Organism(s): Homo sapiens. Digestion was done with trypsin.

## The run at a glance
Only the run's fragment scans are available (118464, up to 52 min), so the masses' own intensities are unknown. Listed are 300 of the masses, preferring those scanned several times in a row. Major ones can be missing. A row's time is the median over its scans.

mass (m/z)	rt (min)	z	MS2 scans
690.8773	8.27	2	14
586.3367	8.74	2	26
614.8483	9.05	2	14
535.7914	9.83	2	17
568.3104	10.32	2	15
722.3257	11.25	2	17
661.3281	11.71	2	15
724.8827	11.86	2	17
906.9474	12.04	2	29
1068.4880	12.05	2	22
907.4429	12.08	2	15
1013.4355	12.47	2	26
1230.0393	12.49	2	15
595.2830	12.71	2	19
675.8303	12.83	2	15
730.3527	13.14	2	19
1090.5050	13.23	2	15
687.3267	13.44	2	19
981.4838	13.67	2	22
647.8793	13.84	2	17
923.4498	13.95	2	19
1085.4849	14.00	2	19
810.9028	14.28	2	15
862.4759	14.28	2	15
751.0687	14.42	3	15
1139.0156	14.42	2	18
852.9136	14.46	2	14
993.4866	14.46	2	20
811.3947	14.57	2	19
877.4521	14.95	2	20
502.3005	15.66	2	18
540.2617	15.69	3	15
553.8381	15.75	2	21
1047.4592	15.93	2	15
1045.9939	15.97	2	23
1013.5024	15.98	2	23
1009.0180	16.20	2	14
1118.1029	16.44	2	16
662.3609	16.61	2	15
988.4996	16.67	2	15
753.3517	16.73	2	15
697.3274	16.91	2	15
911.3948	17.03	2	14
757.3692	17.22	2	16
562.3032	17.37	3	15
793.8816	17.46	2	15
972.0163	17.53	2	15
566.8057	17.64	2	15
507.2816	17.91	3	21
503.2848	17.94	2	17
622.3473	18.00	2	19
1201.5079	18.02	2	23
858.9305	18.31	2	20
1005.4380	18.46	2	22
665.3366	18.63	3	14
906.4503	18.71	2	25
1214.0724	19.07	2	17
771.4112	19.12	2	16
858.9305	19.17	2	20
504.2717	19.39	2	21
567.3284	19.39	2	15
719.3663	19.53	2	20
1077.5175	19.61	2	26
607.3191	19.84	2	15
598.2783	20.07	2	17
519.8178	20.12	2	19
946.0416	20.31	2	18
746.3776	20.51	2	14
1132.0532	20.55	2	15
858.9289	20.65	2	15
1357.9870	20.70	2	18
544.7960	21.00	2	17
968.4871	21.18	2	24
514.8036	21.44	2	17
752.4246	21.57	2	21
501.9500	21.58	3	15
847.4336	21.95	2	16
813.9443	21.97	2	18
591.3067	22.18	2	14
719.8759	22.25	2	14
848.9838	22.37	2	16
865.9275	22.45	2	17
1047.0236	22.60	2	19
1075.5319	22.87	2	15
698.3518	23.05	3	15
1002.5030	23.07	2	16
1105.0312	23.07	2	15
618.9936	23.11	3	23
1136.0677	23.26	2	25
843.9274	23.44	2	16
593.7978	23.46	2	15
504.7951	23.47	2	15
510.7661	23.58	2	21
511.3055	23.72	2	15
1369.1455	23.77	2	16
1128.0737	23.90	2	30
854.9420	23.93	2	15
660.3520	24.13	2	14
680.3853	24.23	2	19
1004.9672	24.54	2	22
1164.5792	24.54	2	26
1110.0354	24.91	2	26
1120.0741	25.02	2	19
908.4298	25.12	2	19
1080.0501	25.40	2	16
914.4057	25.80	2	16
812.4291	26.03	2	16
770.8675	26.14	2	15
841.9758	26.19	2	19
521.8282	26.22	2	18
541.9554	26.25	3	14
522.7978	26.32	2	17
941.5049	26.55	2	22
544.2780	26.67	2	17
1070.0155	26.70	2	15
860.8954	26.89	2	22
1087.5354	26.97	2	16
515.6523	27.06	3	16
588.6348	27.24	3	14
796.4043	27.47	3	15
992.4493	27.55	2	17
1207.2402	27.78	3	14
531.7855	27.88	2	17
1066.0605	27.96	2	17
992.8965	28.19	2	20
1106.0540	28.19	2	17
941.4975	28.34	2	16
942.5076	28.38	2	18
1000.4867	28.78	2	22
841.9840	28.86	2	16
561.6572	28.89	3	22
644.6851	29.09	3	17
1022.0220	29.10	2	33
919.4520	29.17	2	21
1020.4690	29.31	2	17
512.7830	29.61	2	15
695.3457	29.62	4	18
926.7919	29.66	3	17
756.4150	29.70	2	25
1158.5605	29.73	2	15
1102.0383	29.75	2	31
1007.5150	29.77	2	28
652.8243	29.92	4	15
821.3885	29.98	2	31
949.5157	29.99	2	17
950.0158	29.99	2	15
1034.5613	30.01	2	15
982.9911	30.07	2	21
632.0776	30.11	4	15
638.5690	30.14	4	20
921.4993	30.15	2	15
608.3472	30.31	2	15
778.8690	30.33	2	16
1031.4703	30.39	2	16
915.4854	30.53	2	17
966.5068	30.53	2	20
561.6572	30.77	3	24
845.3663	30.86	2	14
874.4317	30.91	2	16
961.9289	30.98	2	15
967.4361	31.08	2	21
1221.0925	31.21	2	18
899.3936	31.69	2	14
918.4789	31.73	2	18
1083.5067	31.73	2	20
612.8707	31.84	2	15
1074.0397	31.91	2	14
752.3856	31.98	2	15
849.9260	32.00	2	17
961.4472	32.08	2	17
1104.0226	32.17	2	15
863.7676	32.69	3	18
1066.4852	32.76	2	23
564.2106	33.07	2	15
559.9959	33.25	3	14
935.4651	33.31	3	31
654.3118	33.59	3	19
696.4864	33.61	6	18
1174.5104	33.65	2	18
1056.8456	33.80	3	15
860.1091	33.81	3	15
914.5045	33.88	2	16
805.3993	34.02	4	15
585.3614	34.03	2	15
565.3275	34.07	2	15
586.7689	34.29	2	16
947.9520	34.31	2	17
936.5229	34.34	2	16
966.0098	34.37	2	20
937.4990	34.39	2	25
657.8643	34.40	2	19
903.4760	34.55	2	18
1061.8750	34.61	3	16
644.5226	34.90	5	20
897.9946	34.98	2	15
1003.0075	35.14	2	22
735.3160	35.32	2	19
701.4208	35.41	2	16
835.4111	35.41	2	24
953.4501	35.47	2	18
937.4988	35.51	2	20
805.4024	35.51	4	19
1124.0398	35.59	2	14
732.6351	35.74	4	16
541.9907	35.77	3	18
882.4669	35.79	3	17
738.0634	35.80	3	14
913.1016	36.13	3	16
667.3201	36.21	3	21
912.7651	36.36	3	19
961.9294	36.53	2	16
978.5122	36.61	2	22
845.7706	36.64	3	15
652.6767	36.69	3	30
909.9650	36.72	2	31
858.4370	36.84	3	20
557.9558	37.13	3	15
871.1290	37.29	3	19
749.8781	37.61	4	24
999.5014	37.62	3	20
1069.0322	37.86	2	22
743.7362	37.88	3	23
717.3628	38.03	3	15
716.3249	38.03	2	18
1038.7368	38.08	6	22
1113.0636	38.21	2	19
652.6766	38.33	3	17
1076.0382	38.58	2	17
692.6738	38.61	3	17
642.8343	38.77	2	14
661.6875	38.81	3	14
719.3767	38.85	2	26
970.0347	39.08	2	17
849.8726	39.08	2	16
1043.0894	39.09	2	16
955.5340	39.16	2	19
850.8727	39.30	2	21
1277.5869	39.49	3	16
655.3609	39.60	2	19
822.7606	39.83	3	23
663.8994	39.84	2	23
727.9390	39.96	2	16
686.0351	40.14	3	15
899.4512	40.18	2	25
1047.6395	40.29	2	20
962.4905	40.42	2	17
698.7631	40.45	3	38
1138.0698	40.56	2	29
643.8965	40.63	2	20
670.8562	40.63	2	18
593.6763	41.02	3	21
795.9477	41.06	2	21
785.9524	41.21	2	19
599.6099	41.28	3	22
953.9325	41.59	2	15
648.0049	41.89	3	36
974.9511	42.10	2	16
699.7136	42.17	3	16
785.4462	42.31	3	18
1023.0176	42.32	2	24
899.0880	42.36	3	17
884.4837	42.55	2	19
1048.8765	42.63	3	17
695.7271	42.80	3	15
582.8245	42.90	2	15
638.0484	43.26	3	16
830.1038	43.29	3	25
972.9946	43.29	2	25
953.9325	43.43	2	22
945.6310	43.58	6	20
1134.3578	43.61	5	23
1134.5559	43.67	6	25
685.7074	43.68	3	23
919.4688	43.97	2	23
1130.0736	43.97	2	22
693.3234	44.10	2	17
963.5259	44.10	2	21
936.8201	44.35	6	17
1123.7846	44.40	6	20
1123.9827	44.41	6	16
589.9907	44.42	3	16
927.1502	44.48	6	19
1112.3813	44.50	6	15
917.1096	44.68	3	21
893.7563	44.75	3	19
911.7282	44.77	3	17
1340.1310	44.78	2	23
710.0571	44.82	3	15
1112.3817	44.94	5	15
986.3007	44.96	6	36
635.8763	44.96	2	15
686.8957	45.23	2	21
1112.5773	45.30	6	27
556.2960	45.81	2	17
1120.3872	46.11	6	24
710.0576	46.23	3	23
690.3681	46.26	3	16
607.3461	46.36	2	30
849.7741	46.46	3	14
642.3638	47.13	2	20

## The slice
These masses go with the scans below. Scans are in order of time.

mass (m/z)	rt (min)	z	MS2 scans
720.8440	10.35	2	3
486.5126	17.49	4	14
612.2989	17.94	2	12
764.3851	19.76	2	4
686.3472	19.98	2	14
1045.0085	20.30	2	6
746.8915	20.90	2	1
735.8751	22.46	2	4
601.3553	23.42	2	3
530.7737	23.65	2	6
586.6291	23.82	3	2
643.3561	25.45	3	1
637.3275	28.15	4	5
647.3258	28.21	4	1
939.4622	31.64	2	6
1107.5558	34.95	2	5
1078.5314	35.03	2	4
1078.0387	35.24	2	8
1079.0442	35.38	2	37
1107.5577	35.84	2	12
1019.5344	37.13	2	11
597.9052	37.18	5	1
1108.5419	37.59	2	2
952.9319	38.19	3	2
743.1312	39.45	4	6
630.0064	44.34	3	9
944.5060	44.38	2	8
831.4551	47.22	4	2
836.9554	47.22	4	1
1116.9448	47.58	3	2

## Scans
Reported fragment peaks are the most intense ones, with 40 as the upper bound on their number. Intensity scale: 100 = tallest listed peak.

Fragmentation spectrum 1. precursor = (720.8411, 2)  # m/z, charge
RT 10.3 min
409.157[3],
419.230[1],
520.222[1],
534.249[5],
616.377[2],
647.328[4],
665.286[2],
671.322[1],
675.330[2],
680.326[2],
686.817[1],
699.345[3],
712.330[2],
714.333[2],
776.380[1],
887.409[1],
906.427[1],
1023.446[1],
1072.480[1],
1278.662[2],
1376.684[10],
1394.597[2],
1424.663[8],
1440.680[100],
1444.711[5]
Fragment matches: y4 at 419.230, y5 at 534.249, y6 at 647.328, y7 at 776.380, b3 at 409.157, y8-NH3 at 887.409, b4-NH3 at 520.222, prec-NH3++ at 712.330, prec at 1440.680
Likeliest peptide: M[+15.9949]NFKQELN[+0.9840]GNTK, probability 85%

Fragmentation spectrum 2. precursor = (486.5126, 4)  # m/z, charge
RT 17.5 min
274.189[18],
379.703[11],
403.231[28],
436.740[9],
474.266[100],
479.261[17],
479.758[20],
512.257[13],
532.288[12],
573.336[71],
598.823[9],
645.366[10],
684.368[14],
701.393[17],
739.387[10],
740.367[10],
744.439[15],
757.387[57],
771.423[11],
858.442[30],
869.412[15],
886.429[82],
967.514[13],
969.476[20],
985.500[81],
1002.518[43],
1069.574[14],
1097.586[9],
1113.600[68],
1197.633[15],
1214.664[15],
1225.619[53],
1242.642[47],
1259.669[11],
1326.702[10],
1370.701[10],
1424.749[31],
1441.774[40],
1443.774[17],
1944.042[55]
Fragment matches: no assignments
Likeliest peptide: no reliable match

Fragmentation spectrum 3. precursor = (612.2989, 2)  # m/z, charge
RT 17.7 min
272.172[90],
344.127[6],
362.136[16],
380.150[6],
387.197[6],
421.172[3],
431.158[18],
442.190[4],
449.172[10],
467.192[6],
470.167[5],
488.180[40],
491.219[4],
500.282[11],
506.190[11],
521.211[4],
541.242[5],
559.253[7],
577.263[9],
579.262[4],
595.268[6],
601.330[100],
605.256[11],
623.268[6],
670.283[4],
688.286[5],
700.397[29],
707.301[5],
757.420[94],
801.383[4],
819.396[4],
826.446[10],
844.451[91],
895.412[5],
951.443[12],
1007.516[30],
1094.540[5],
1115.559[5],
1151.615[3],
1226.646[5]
Fragment matches: y2 at 272.172, y3 at 387.197, y4 at 500.282, y5 at 601.330, y6 at 700.397, y7 at 757.420, y8 at 844.451, y9 at 1007.516, y10 at 1094.540, b3 at 380.150, b6 at 623.268, y8-H2O at 826.446, b3-H2O at 362.136, b4-H2O at 449.172, b5-H2O at 506.190, b6-H2O at 605.256, b8-H2O at 819.396, a6 at 595.268
Likeliest peptide: ESYSGVTLDPR, probability 99%

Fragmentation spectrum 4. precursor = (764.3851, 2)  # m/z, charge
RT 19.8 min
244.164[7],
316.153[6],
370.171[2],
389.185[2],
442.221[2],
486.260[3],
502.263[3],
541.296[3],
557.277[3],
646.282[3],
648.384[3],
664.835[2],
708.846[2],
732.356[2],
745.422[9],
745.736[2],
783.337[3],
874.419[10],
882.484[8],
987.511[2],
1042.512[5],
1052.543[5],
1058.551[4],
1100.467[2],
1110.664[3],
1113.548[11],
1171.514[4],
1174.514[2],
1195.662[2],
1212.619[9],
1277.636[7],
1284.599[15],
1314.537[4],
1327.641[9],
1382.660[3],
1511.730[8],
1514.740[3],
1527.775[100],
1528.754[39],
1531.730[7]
Fragment matches: y2 at 244.164, y7 at 745.422, y8 at 882.484, y9 at 1042.512, y10 at 1113.548, y10++ at 557.277, y11 at 1212.619, y12 at 1327.641, b3 at 316.153, b5 at 486.260, b6 at 646.282, b7 at 783.337, b10 at 1100.467, b11 at 1171.514, b12 at 1284.599, internal PGYAL at 502.263
Likeliest peptide: SIDVAC[+57.0215]HPGYALPK, probability 99%

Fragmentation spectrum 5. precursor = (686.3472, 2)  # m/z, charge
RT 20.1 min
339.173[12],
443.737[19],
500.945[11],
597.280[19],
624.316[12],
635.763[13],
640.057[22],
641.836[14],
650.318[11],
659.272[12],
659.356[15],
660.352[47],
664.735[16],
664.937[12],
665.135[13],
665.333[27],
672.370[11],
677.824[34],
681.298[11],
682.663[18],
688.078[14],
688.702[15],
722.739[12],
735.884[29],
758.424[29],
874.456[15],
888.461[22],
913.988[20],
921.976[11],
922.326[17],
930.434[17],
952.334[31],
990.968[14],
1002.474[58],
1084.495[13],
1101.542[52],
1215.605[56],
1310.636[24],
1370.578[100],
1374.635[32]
Fragment matches: y7 at 659.356, y8 at 758.424, y10 at 1002.474, y11 at 1101.542, y12 at 1215.605, prec-NH3++ at 677.824
Likeliest peptide: [+57.0215]-VNVDEVGGEALGR, probability 40%

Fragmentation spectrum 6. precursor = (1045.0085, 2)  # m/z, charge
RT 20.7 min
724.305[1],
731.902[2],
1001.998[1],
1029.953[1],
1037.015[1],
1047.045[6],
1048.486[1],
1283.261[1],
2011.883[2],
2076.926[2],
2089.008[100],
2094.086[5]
Fragment matches: no assignments
Likeliest peptide: unassigned

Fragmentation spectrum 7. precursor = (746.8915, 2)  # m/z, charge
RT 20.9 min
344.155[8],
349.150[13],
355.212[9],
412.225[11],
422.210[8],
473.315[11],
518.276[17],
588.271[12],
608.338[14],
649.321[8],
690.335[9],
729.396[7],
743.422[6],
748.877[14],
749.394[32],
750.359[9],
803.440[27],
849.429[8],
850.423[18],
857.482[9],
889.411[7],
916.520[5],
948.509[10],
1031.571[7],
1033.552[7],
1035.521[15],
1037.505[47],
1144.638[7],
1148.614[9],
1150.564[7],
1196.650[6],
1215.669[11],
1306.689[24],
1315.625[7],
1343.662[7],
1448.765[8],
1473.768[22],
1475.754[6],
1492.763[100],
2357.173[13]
Fragment matches: y4 at 473.315, y7 at 803.440, y8 at 916.520, y10 at 1144.638, y11 at 1215.669, y11++ at 608.338, b3 at 349.150, b6 at 690.335
Likeliest peptide: YNALDLTNN[+0.9840]GKLR, probability 75% or GQGTLSVVTMYHAK picked at isotope +1, probability 5% or YNALDLTN[+0.9840]NGKLR, probability 5%

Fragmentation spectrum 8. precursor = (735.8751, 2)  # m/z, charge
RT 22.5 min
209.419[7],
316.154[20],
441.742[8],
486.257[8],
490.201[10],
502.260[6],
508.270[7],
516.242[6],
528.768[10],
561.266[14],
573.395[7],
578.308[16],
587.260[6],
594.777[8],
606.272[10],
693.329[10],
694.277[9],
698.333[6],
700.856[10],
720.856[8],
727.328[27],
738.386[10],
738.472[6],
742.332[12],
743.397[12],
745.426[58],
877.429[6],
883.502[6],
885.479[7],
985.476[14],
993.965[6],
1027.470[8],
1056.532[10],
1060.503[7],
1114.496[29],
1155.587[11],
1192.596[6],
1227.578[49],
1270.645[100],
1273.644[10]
Relative to scan 4, the neutral mass is about 57.02 Da lighter. Recurring here: scan 4's b3, b5 and y7. Shifted by that mass, divided by the ion's charge: that scan's b11 to 1114.496, b12 to 1227.578, y9 to 985.476, y10 to 1056.532, y10++ to 528.768.
Fragment matches: y7 at 745.426, y8++ at 441.742, y9 at 985.476, y10 at 1056.532, y10++ at 528.768, y11 at 1155.587, y11++ at 578.308, y12 at 1270.645, b3 at 316.154, b5 at 486.257, b11 at 1114.496, b12 at 1227.578
Likeliest peptide: SIDVACHPGYALPK, probability 99%

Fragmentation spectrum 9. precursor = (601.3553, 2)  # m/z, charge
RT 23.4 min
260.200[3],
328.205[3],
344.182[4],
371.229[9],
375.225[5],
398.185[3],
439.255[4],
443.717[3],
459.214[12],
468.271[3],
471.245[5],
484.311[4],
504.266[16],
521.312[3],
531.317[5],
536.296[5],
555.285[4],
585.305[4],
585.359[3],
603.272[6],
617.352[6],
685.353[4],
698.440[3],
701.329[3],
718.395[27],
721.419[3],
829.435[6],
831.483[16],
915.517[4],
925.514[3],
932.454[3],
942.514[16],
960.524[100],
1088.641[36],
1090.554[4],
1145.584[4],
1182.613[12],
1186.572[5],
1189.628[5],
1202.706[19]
Fragment matches: y2 at 260.200, y3 at 375.225, y4 at 504.266, y5 at 617.352, y6 at 718.395, y7 at 831.483, y8 at 960.524, b3 at 371.229, b4 at 484.311, b5 at 585.359, b6 at 698.440, b8 at 942.514, y9-NH3++ at 536.296, internal ELT at 344.182, internal LEDL at 471.245
Likeliest peptide: LKELTLEDLK, probability 99%

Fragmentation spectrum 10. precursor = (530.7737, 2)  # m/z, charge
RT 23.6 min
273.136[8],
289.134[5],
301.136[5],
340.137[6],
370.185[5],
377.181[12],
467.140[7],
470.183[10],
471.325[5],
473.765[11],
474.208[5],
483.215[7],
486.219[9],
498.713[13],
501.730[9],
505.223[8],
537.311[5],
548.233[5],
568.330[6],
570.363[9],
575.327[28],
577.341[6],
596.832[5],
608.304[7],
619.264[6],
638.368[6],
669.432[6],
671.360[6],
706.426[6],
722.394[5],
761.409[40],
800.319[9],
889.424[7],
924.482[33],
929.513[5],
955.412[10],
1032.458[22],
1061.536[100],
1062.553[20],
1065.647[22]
Fragment matches: y4 at 575.327, y5 at 761.409, y7 at 929.513, b4 at 486.219
Likeliest peptide: MAPWTLWR, probability 90%

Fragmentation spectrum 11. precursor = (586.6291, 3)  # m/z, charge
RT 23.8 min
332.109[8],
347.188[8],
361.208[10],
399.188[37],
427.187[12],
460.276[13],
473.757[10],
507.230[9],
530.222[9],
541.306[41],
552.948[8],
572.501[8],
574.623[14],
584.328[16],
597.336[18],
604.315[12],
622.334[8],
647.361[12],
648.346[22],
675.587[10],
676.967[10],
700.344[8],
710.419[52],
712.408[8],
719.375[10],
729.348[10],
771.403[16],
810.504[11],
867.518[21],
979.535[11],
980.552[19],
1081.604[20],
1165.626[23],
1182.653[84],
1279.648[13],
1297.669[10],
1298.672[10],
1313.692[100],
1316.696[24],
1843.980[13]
Fragment matches: y3 at 361.208, y4 at 460.276, y5 at 597.336, y6 at 710.419, y9 at 980.552, y10 at 1081.604, y10++ at 541.306, y11 at 1182.653, y12 at 1313.692, y14++ at 771.403, b3 at 332.109, y11-NH3 at 1165.626, y12-H2O++ at 648.346, b4-H2O at 427.187
Likeliest peptide: ESDIMTTNGVIHVVDK, probability 99%

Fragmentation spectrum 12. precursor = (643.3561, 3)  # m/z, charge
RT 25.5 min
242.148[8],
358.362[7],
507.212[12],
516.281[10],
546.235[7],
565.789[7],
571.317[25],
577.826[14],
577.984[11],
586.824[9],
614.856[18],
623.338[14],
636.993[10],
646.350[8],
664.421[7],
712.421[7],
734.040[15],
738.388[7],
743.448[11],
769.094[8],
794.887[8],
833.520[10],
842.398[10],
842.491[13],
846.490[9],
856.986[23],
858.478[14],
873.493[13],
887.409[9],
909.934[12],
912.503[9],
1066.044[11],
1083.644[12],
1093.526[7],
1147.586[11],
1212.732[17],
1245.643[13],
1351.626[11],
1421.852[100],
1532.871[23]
Fragment matches: no assignments
Likeliest peptide: no peptide assigned

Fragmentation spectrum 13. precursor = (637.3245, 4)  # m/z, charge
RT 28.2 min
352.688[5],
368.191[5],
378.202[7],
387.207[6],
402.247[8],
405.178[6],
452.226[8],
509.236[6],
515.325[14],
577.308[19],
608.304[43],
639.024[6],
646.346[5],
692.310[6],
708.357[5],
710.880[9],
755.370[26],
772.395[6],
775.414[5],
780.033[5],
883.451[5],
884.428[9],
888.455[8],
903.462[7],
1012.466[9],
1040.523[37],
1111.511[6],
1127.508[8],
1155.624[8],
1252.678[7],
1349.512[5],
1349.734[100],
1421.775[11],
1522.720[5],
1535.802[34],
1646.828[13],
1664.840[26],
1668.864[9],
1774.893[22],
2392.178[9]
Fragment matches: y4 at 402.247, y5 at 515.325, y7 at 775.414, y8 at 903.462, y9 at 1040.523, y10++ at 577.308, y11 at 1252.678, y12 at 1349.734, y13++ at 710.880, y15 at 1646.828, y16 at 1774.893, b7 at 772.395, b5-NH3 at 509.236, b6-NH3 at 608.304, b7-NH3 at 755.370, b9-NH3 at 1012.466, internal FQE at 405.178
Likeliest peptide: QKPDGVFQED[-18.0106]APVIHQEMIGGLR, probability 60% or QKPDGVFQE[-18.0106]DAPVIHQEMIGGLR, probability 25%

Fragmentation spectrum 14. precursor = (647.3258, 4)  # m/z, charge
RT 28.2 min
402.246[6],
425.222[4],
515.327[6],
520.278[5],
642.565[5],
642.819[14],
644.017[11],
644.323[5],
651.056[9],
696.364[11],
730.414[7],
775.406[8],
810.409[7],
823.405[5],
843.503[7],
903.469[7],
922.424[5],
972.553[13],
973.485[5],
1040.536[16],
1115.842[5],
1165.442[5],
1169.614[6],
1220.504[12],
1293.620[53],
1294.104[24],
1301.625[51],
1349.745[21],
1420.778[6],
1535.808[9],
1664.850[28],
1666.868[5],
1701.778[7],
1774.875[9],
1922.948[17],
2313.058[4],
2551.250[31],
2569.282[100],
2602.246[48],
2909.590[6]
Fragment matches: y4 at 402.246, y5 at 515.327, y7 at 775.406, y8 at 903.469, y9 at 1040.536, y12 at 1349.745, y13 at 1420.778, y14 at 1535.808, y15 at 1664.850, b8 at 922.424, y16-H2O at 1774.875, y17-NH3 at 1922.948, y21-NH3 at 2313.058, b11-NH3 at 1220.504, prec-H2O++++ at 642.819
Likeliest peptide: QKPDGVFQEDAPVIHQEMIGGLR with a sodium ion in place of a proton (+21.982 Da); the site is not settled, probability 40%

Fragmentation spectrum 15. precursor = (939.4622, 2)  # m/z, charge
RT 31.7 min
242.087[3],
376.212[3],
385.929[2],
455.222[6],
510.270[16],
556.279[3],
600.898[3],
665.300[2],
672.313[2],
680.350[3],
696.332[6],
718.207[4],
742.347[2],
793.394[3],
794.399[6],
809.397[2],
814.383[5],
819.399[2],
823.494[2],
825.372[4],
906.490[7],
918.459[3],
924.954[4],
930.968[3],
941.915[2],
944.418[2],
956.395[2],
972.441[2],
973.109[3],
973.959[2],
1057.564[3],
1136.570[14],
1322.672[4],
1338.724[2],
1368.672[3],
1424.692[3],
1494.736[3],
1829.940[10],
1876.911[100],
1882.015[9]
Fragment matches: y6 at 809.397, y7 at 972.441, b7 at 793.394, b8 at 906.490
Likeliest peptide: NAYIM[+15.9949]IAIYGRNFC[+57.0215]R, probability 50%

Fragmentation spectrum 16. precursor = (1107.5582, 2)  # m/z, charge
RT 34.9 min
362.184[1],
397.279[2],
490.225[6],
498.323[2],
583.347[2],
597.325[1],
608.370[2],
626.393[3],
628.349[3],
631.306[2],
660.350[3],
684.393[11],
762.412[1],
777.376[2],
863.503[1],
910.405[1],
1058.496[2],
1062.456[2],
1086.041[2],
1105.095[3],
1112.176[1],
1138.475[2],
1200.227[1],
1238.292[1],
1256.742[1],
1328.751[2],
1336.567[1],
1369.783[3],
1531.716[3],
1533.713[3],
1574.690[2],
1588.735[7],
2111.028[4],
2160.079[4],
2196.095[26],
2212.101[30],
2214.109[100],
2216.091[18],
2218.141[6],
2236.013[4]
Fragment matches: y4 at 490.225, y9 at 1062.456, y14 at 1588.735, b6 at 626.393, b6-H2O at 608.370, prec at 2214.109
Likeliest peptide: ILLQGTPVAQMTE[+57.0215]DAVDAER, probability 15% or ILLQGTPVAQMTED[+57.0215]AVDAER, probability 15% or ILLQGTPVAQM[+57.0215]TEDAVDAER, probability 5%

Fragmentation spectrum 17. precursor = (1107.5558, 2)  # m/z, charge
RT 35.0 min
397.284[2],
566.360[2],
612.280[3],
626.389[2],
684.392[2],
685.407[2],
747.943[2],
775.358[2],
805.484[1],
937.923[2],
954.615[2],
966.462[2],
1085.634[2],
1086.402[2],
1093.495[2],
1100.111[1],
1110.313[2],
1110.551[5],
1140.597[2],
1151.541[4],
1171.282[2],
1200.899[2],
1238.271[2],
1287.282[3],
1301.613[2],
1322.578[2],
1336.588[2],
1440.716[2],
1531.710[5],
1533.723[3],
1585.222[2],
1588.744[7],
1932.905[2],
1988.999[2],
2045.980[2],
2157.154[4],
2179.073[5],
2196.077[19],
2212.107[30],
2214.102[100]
Fragment matches: y7 at 775.358, y14 at 1588.744, y17++ at 937.923, b6 at 626.389, b8-NH3 at 805.484, prec at 2214.102
Likeliest peptide: ILLQGTPVAQM[+57.0215]TEDAVDAER, probability 25% or ILLQGTPVAQMTE[+57.0215]DAVDAER, probability 5% or [+57.0215]-ILLQGTPVAQMTEDAVDAER, probability 5%

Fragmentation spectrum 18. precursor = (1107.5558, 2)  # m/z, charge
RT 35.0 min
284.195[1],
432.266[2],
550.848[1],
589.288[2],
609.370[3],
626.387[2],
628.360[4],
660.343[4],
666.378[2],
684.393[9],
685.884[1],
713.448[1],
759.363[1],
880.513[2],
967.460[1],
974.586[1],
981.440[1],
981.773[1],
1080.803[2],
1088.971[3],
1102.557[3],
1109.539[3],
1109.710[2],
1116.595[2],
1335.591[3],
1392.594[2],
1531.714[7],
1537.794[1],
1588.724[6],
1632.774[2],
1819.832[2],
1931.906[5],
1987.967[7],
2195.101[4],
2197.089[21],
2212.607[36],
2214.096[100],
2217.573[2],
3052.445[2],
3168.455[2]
Fragment matches: y5 at 589.288, y6 at 660.343, y12 at 1335.591, y14 at 1531.714, y15 at 1632.774, b2 at 284.195, b6-NH3 at 666.378, b14-NH3 at 1537.794
Likeliest peptide: [+57.0215]-ILLQGTPVAQMTEDAVDAER, probability 25% or ILLQGTPVAQM[+57.0215]TEDAVDAER, probability 5%

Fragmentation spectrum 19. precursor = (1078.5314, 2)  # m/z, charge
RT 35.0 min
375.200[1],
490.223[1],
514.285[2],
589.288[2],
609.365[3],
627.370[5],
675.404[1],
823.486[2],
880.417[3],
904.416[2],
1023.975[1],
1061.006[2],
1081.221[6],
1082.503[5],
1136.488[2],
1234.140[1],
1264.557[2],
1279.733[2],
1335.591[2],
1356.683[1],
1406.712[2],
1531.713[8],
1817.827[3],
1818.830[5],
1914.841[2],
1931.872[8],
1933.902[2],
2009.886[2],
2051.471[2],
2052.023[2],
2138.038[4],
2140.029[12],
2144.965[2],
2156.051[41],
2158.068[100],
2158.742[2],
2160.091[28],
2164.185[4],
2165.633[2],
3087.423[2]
Fragment matches: y3 at 375.200, y4 at 490.223, y5 at 589.288, y8 at 904.416, y10 at 1136.488, y11 at 1264.557, y12 at 1335.591, b6 at 609.365, prec at 2156.051
Likeliest peptide: ILLQ[-17.0265]GTP[+15.9949]VAQMTEDAVDAER, probability 40%

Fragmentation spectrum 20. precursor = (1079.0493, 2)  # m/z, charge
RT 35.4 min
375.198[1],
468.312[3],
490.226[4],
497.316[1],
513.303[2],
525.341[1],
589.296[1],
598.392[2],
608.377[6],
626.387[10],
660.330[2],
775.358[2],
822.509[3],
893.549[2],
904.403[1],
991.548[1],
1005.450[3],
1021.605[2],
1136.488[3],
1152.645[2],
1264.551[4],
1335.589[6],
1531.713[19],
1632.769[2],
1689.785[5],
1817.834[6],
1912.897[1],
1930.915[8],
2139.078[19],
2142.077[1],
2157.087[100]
Fragment matches: y3 at 375.198, y4 at 490.226, y5 at 589.296, y6 at 660.330, y7 at 775.358, y8 at 904.403, y9 at 1005.450, y10 at 1136.488, y11 at 1264.551, y12 at 1335.589, y14 at 1531.713, y15 at 1632.769, y16 at 1689.785, y17 at 1817.834, y18 at 1930.915, b4 at 468.312, b5 at 525.341, b6 at 626.387, b8 at 822.509, b9 at 893.549, b10 at 1021.605, b11 at 1152.645, y18-H2O at 1912.897, b6-H2O at 608.377, a6 at 598.392, prec at 2157.087
Likeliest peptide: ILLQGTPVAQMTEDAVDAER, probability 99%

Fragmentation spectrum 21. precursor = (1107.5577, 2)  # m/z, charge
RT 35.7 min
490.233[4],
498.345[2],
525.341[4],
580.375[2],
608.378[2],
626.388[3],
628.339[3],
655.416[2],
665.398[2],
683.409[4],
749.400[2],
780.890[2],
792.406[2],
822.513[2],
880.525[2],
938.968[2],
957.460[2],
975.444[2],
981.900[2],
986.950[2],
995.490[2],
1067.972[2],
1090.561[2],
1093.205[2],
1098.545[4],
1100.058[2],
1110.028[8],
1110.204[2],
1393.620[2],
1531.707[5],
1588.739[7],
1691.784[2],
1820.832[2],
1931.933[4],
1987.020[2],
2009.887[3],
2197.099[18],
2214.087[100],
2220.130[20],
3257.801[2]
Fragment matches: y4 at 490.233, y14 at 1588.739, b5 at 525.341, b6 at 626.388, b8 at 822.513, b6-H2O at 608.378, prec-H2O++ at 1098.545
Likeliest peptide: ILLQGTPVAQM[+57.0215]TEDAVDAER, probability 20% or ILLQGTPVAQMTE[+57.0215]DAVDAER, probability 5% or ILLQGTPVAQMTED[+57.0215]AVDAER, probability 5%

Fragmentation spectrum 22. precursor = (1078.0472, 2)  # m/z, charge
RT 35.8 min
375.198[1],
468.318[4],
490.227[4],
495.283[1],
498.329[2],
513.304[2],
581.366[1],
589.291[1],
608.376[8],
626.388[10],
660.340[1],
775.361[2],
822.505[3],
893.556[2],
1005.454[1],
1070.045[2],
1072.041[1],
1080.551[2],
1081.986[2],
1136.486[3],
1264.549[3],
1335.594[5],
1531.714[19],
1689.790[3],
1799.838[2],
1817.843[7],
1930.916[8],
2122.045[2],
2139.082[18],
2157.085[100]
Fragment matches: no assignments
Likeliest peptide: none found

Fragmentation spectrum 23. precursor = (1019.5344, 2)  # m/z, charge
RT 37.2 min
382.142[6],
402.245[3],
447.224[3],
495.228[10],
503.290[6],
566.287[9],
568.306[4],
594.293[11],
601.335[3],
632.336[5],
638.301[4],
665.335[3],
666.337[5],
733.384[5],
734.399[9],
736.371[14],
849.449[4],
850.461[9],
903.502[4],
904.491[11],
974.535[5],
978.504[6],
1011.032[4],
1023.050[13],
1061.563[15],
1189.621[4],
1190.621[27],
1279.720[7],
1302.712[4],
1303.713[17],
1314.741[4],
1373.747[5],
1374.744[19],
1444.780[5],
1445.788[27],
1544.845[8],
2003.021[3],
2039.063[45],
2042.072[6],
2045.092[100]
Fragment matches: y3 at 402.245, y4 at 503.290, y5 at 632.336, y6 at 733.384, y8 at 903.502, y9 at 974.535, y10 at 1061.563, y11 at 1189.621, y12 at 1302.712, y13 at 1373.747, y14 at 1444.780, b3 at 382.142, b4 at 495.228, b5 at 594.293, b6 at 665.335, b7 at 736.371, b8 at 849.449, b6-CH4SO at 601.335, prec-NH3++ at 1011.032
Likeliest peptide: FSM[+15.9949]LVAAIQSAGLTETLNR, probability 99%

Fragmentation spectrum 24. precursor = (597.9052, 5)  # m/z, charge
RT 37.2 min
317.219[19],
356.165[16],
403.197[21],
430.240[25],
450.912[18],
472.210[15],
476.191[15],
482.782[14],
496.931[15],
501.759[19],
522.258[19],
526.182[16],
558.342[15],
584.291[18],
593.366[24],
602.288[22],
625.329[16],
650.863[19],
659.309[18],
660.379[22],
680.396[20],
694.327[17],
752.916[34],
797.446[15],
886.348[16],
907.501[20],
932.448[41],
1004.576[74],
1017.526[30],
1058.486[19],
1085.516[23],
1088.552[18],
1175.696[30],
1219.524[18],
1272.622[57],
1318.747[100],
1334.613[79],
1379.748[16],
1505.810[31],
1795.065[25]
Fragment matches: y3 at 317.219, y5 at 593.366, y6 at 680.396, y9 at 1004.576, y12 at 1318.747, y13++ at 752.916, b7 at 932.448, b11 at 1334.613, y12-H2O++ at 650.863, b11-NH3++ at 659.309
Likeliest peptide: KHYLM[+15.9949]WGLSSDFWGEKPNLSYIIGK, probability 90%

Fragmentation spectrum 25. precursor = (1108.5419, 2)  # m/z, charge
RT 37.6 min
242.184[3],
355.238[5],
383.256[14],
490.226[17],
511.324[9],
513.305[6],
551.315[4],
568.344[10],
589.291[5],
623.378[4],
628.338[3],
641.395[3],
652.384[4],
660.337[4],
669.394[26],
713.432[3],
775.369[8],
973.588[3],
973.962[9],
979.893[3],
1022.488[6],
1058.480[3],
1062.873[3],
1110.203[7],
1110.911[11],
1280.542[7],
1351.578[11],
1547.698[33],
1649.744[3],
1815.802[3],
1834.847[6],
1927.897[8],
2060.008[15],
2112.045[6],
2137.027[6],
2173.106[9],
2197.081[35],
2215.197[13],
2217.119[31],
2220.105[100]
Relative to scan 20, the neutral mass is about 58.99 Da heavier. Recurring here: scan 20's y4, y5, y6 and y7.
Fragment matches: y4 at 490.226, y5 at 589.291, y6 at 660.337, y7 at 775.369, y11 at 1280.542, y12 at 1351.578, y14 at 1547.698, y18++ at 973.962, y19 at 2060.008, b4 at 511.324, b5 at 568.344, b6 at 669.394, y17-H2O at 1815.802, b5-NH3 at 551.315, a2 at 242.184, a6 at 641.395
Likeliest peptide: [+43.0058]-ILLQGTPVAQM[+15.9949]TEDAVDAER, probability 85%

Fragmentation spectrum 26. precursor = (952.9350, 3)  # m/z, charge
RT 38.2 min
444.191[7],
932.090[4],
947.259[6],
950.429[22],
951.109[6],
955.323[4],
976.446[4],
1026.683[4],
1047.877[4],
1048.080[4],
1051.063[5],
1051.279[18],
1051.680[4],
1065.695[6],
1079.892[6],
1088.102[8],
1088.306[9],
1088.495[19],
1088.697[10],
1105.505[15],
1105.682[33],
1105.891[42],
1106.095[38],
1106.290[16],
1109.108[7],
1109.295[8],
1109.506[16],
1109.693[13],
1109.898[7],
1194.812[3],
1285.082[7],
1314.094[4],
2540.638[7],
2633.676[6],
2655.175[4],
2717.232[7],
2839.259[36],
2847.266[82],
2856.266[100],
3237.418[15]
Fragment matches: no assignments
Likeliest peptide: no peptide assigned

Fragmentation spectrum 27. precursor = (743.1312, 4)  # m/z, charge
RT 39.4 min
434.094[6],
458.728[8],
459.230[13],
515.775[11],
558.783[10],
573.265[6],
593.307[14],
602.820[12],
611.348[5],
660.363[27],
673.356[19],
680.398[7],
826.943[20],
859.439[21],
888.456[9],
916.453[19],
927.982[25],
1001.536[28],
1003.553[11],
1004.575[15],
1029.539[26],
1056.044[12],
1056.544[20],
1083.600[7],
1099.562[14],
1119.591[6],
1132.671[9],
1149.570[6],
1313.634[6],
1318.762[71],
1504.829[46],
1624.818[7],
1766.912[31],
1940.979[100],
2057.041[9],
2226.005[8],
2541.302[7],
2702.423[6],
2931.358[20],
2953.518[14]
Against scan 24, this peptide measures about 15.99 Da lighter. Recurring here: that scan's y6, y9 and y12. Moved by the same mass: scan 24's b7 to 916.453.
Fragment matches: y6 at 680.398, y9 at 1004.575, y10 at 1132.671, y12 at 1318.762, y13 at 1504.829, y15 at 1766.912, y17 at 1940.979, y19++ at 1056.044, y22 at 2541.302, b5 at 673.356, b6 at 859.439, b7 at 916.453, b7++ at 458.728, b8 at 1029.539, b9++ at 558.783, b10-H2O++ at 593.307, a7 at 888.456, a8 at 1001.536, y19++ 13C at 1056.544
Likeliest peptide: KHYLMWGLSSDFWGEKPNLSYIIGK, probability 99%

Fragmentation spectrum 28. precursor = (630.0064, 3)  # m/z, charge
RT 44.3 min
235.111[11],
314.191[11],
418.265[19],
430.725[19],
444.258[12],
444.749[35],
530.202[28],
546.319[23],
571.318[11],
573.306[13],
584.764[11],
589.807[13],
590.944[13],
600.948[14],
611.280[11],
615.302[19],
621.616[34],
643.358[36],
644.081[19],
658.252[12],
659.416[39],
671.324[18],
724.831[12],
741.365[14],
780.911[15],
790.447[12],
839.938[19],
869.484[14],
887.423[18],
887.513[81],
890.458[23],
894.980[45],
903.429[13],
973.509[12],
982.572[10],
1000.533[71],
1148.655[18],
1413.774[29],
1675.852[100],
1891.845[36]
Fragment matches: y4 at 418.265, y5 at 546.319, y6 at 659.416, y7 at 790.447, y8 at 887.513, y8++ at 444.258, y12 at 1413.774, y13++ at 780.911, y14 at 1675.852, y15++ at 894.980, b6 at 741.365, b10++ at 615.302, y8-H2O at 869.484, y9-H2O at 982.572
Likeliest peptide: VLDFEHFLPMLQTVAK, probability 99%

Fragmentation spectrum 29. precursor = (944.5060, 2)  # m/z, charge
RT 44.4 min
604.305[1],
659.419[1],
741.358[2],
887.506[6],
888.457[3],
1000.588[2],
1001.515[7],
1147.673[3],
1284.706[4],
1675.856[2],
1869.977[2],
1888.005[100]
The same neutral mass as scan 28, in a different charge state and at about the same time. The peaks in common include scan 28's b6, y6, y8 and y14.
Fragment matches: y6 at 659.419, y8 at 887.506, y9 at 1000.588, y10 at 1147.673, y11 at 1284.706, y14 at 1675.856, b5 at 604.305, b6 at 741.358, b8 at 1001.515, prec at 1888.005
Likeliest peptide: VLDFEHFLPMLQTVAK, probability 90%

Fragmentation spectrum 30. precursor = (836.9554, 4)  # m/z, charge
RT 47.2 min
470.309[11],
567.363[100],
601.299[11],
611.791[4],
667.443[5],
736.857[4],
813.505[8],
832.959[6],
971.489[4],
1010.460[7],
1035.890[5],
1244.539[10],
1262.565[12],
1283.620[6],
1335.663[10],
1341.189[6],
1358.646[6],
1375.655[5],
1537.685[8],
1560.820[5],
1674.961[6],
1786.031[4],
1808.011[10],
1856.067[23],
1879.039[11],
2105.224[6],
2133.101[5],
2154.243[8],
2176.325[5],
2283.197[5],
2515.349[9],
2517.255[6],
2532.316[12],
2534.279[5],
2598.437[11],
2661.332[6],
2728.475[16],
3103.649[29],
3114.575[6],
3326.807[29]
Fragment matches: y4 at 470.309, y5 at 567.363, y7 at 813.505, y15 at 1808.011, y16 at 1879.039, y18 at 2105.224, y23 at 2598.437, y27 at 3103.649, b22 at 2532.316, b5-NH3 at 601.299, b12-H2O at 1335.663, b23-H2O at 2661.332
Likeliest peptide: QLYNVEATSYALLALLQLKDFDFVPPVVR plus a sodium ion in place of a proton (+21.982 Da), site not determined, probability 40%

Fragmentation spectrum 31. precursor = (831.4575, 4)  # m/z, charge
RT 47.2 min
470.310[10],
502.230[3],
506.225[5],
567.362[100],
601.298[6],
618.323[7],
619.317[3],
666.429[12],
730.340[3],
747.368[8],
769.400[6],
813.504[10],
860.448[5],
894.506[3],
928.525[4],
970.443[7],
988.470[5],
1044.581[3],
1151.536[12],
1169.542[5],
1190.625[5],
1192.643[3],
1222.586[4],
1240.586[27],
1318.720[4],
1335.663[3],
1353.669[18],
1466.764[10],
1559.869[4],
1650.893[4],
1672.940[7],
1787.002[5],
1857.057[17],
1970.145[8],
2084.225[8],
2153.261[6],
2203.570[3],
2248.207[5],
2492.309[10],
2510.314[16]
Fragment matches: y4 at 470.310, y5 at 567.362, y6 at 666.429, y7 at 813.504, y8 at 928.525, y10 at 1190.625, y11 at 1318.720, y13 at 1559.869, y14 at 1672.940, y16 at 1857.057, y17 at 1970.145, b5 at 618.323, b6 at 747.368, b10 at 1169.542, b11 at 1240.586, b12 at 1353.669, b13 at 1466.764, b15 at 1650.893, b20 at 2248.207, b22 at 2510.314, b4-NH3 at 502.230, b5-NH3 at 601.298, b6-NH3 at 730.340, b9-H2O at 988.470, b10-H2O at 1151.536, b11-H2O at 1222.586, b12-H2O at 1335.663, b22-H2O at 2492.309, internal YNVE at 506.225
Likeliest peptide: QLYNVEATSYALLALLQLKDFDFVPPVVR, probability 99%

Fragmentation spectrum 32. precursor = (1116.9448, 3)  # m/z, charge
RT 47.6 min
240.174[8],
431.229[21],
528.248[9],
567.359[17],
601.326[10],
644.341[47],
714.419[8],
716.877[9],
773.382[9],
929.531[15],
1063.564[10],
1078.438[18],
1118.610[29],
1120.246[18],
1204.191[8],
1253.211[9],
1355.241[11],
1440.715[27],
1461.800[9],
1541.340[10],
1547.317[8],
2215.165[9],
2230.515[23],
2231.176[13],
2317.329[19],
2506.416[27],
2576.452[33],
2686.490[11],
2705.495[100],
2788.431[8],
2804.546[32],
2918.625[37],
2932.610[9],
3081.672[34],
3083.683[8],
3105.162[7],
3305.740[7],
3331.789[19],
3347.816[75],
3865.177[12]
Fragment matches: y5 at 567.359, y20 at 2317.329, y22++ at 1253.211, y23 at 2576.452, y24 at 2705.495, y25 at 2804.546, y26 at 2918.625, y27 at 3081.672, y27++ at 1541.340, b3 at 431.229, b5 at 644.341, b6 at 773.382, b4-NH3 at 528.248, a2 at 240.174
Likeliest peptide: [+26.0157]-QLYNVEATSYALLALLQLKDFDFVPPVVR, probability 35%

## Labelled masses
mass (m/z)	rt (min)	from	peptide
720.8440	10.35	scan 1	M[+15.9949]NFKQELN[+0.9840]GNTK
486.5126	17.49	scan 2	no label
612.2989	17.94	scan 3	ESYSGVTLDPR
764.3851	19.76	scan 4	SIDVAC[+57.0215]HPGYALPK
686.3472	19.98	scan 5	[+57.0215]-VNVDEVGGEALGR (only a guess)
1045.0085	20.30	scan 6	no label
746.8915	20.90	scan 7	YNALDLTNN[+0.9840]GKLR (uncertain)
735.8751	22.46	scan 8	SIDVACHPGYALPK
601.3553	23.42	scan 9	LKELTLEDLK
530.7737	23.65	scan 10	MAPWTLWR
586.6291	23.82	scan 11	ESDIMTTNGVIHVVDK
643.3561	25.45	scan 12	no label
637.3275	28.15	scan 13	QKPDGVFQED[-18.0106]APVIHQEMIGGLR (site uncertain)
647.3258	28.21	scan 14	QKPDGVFQEDAPVIHQEMIGGLR, carrying a sodium ion in place of a proton (+21.982 Da) at an undetermined site (only a guess)
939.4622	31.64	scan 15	NAYIM[+15.9949]IAIYGRNFC[+57.0215]R (uncertain)
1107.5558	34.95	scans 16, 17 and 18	[+57.0215]-ILLQGTPVAQMTEDAVDAER (only a guess)
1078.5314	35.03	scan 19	ILLQ[-17.0265]GTP[+15.9949]VAQMTEDAVDAER (only a guess)
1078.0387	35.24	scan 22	no label
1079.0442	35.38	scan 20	ILLQGTPVAQMTEDAVDAER
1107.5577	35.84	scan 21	ILLQGTPVAQM[+57.0215]TEDAVDAER (only a guess)
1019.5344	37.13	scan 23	FSM[+15.9949]LVAAIQSAGLTETLNR
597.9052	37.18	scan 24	KHYLM[+15.9949]WGLSSDFWGEKPNLSYIIGK
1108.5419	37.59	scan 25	[+43.0058]-ILLQGTPVAQM[+15.9949]TEDAVDAER
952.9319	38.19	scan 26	no label
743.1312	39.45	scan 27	KHYLMWGLSSDFWGEKPNLSYIIGK
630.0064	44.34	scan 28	VLDFEHFLPMLQTVAK
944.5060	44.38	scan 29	VLDFEHFLPMLQTVAK
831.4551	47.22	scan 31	QLYNVEATSYALLALLQLKDFDFVPPVVR
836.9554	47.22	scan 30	QLYNVEATSYALLALLQLKDFDFVPPVVR with a sodium ion in place of a proton (+21.982 Da); the site is not settled (only a guess)
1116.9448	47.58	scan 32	[+26.0157]-QLYNVEATSYALLALLQLKDFDFVPPVVR (only a guess)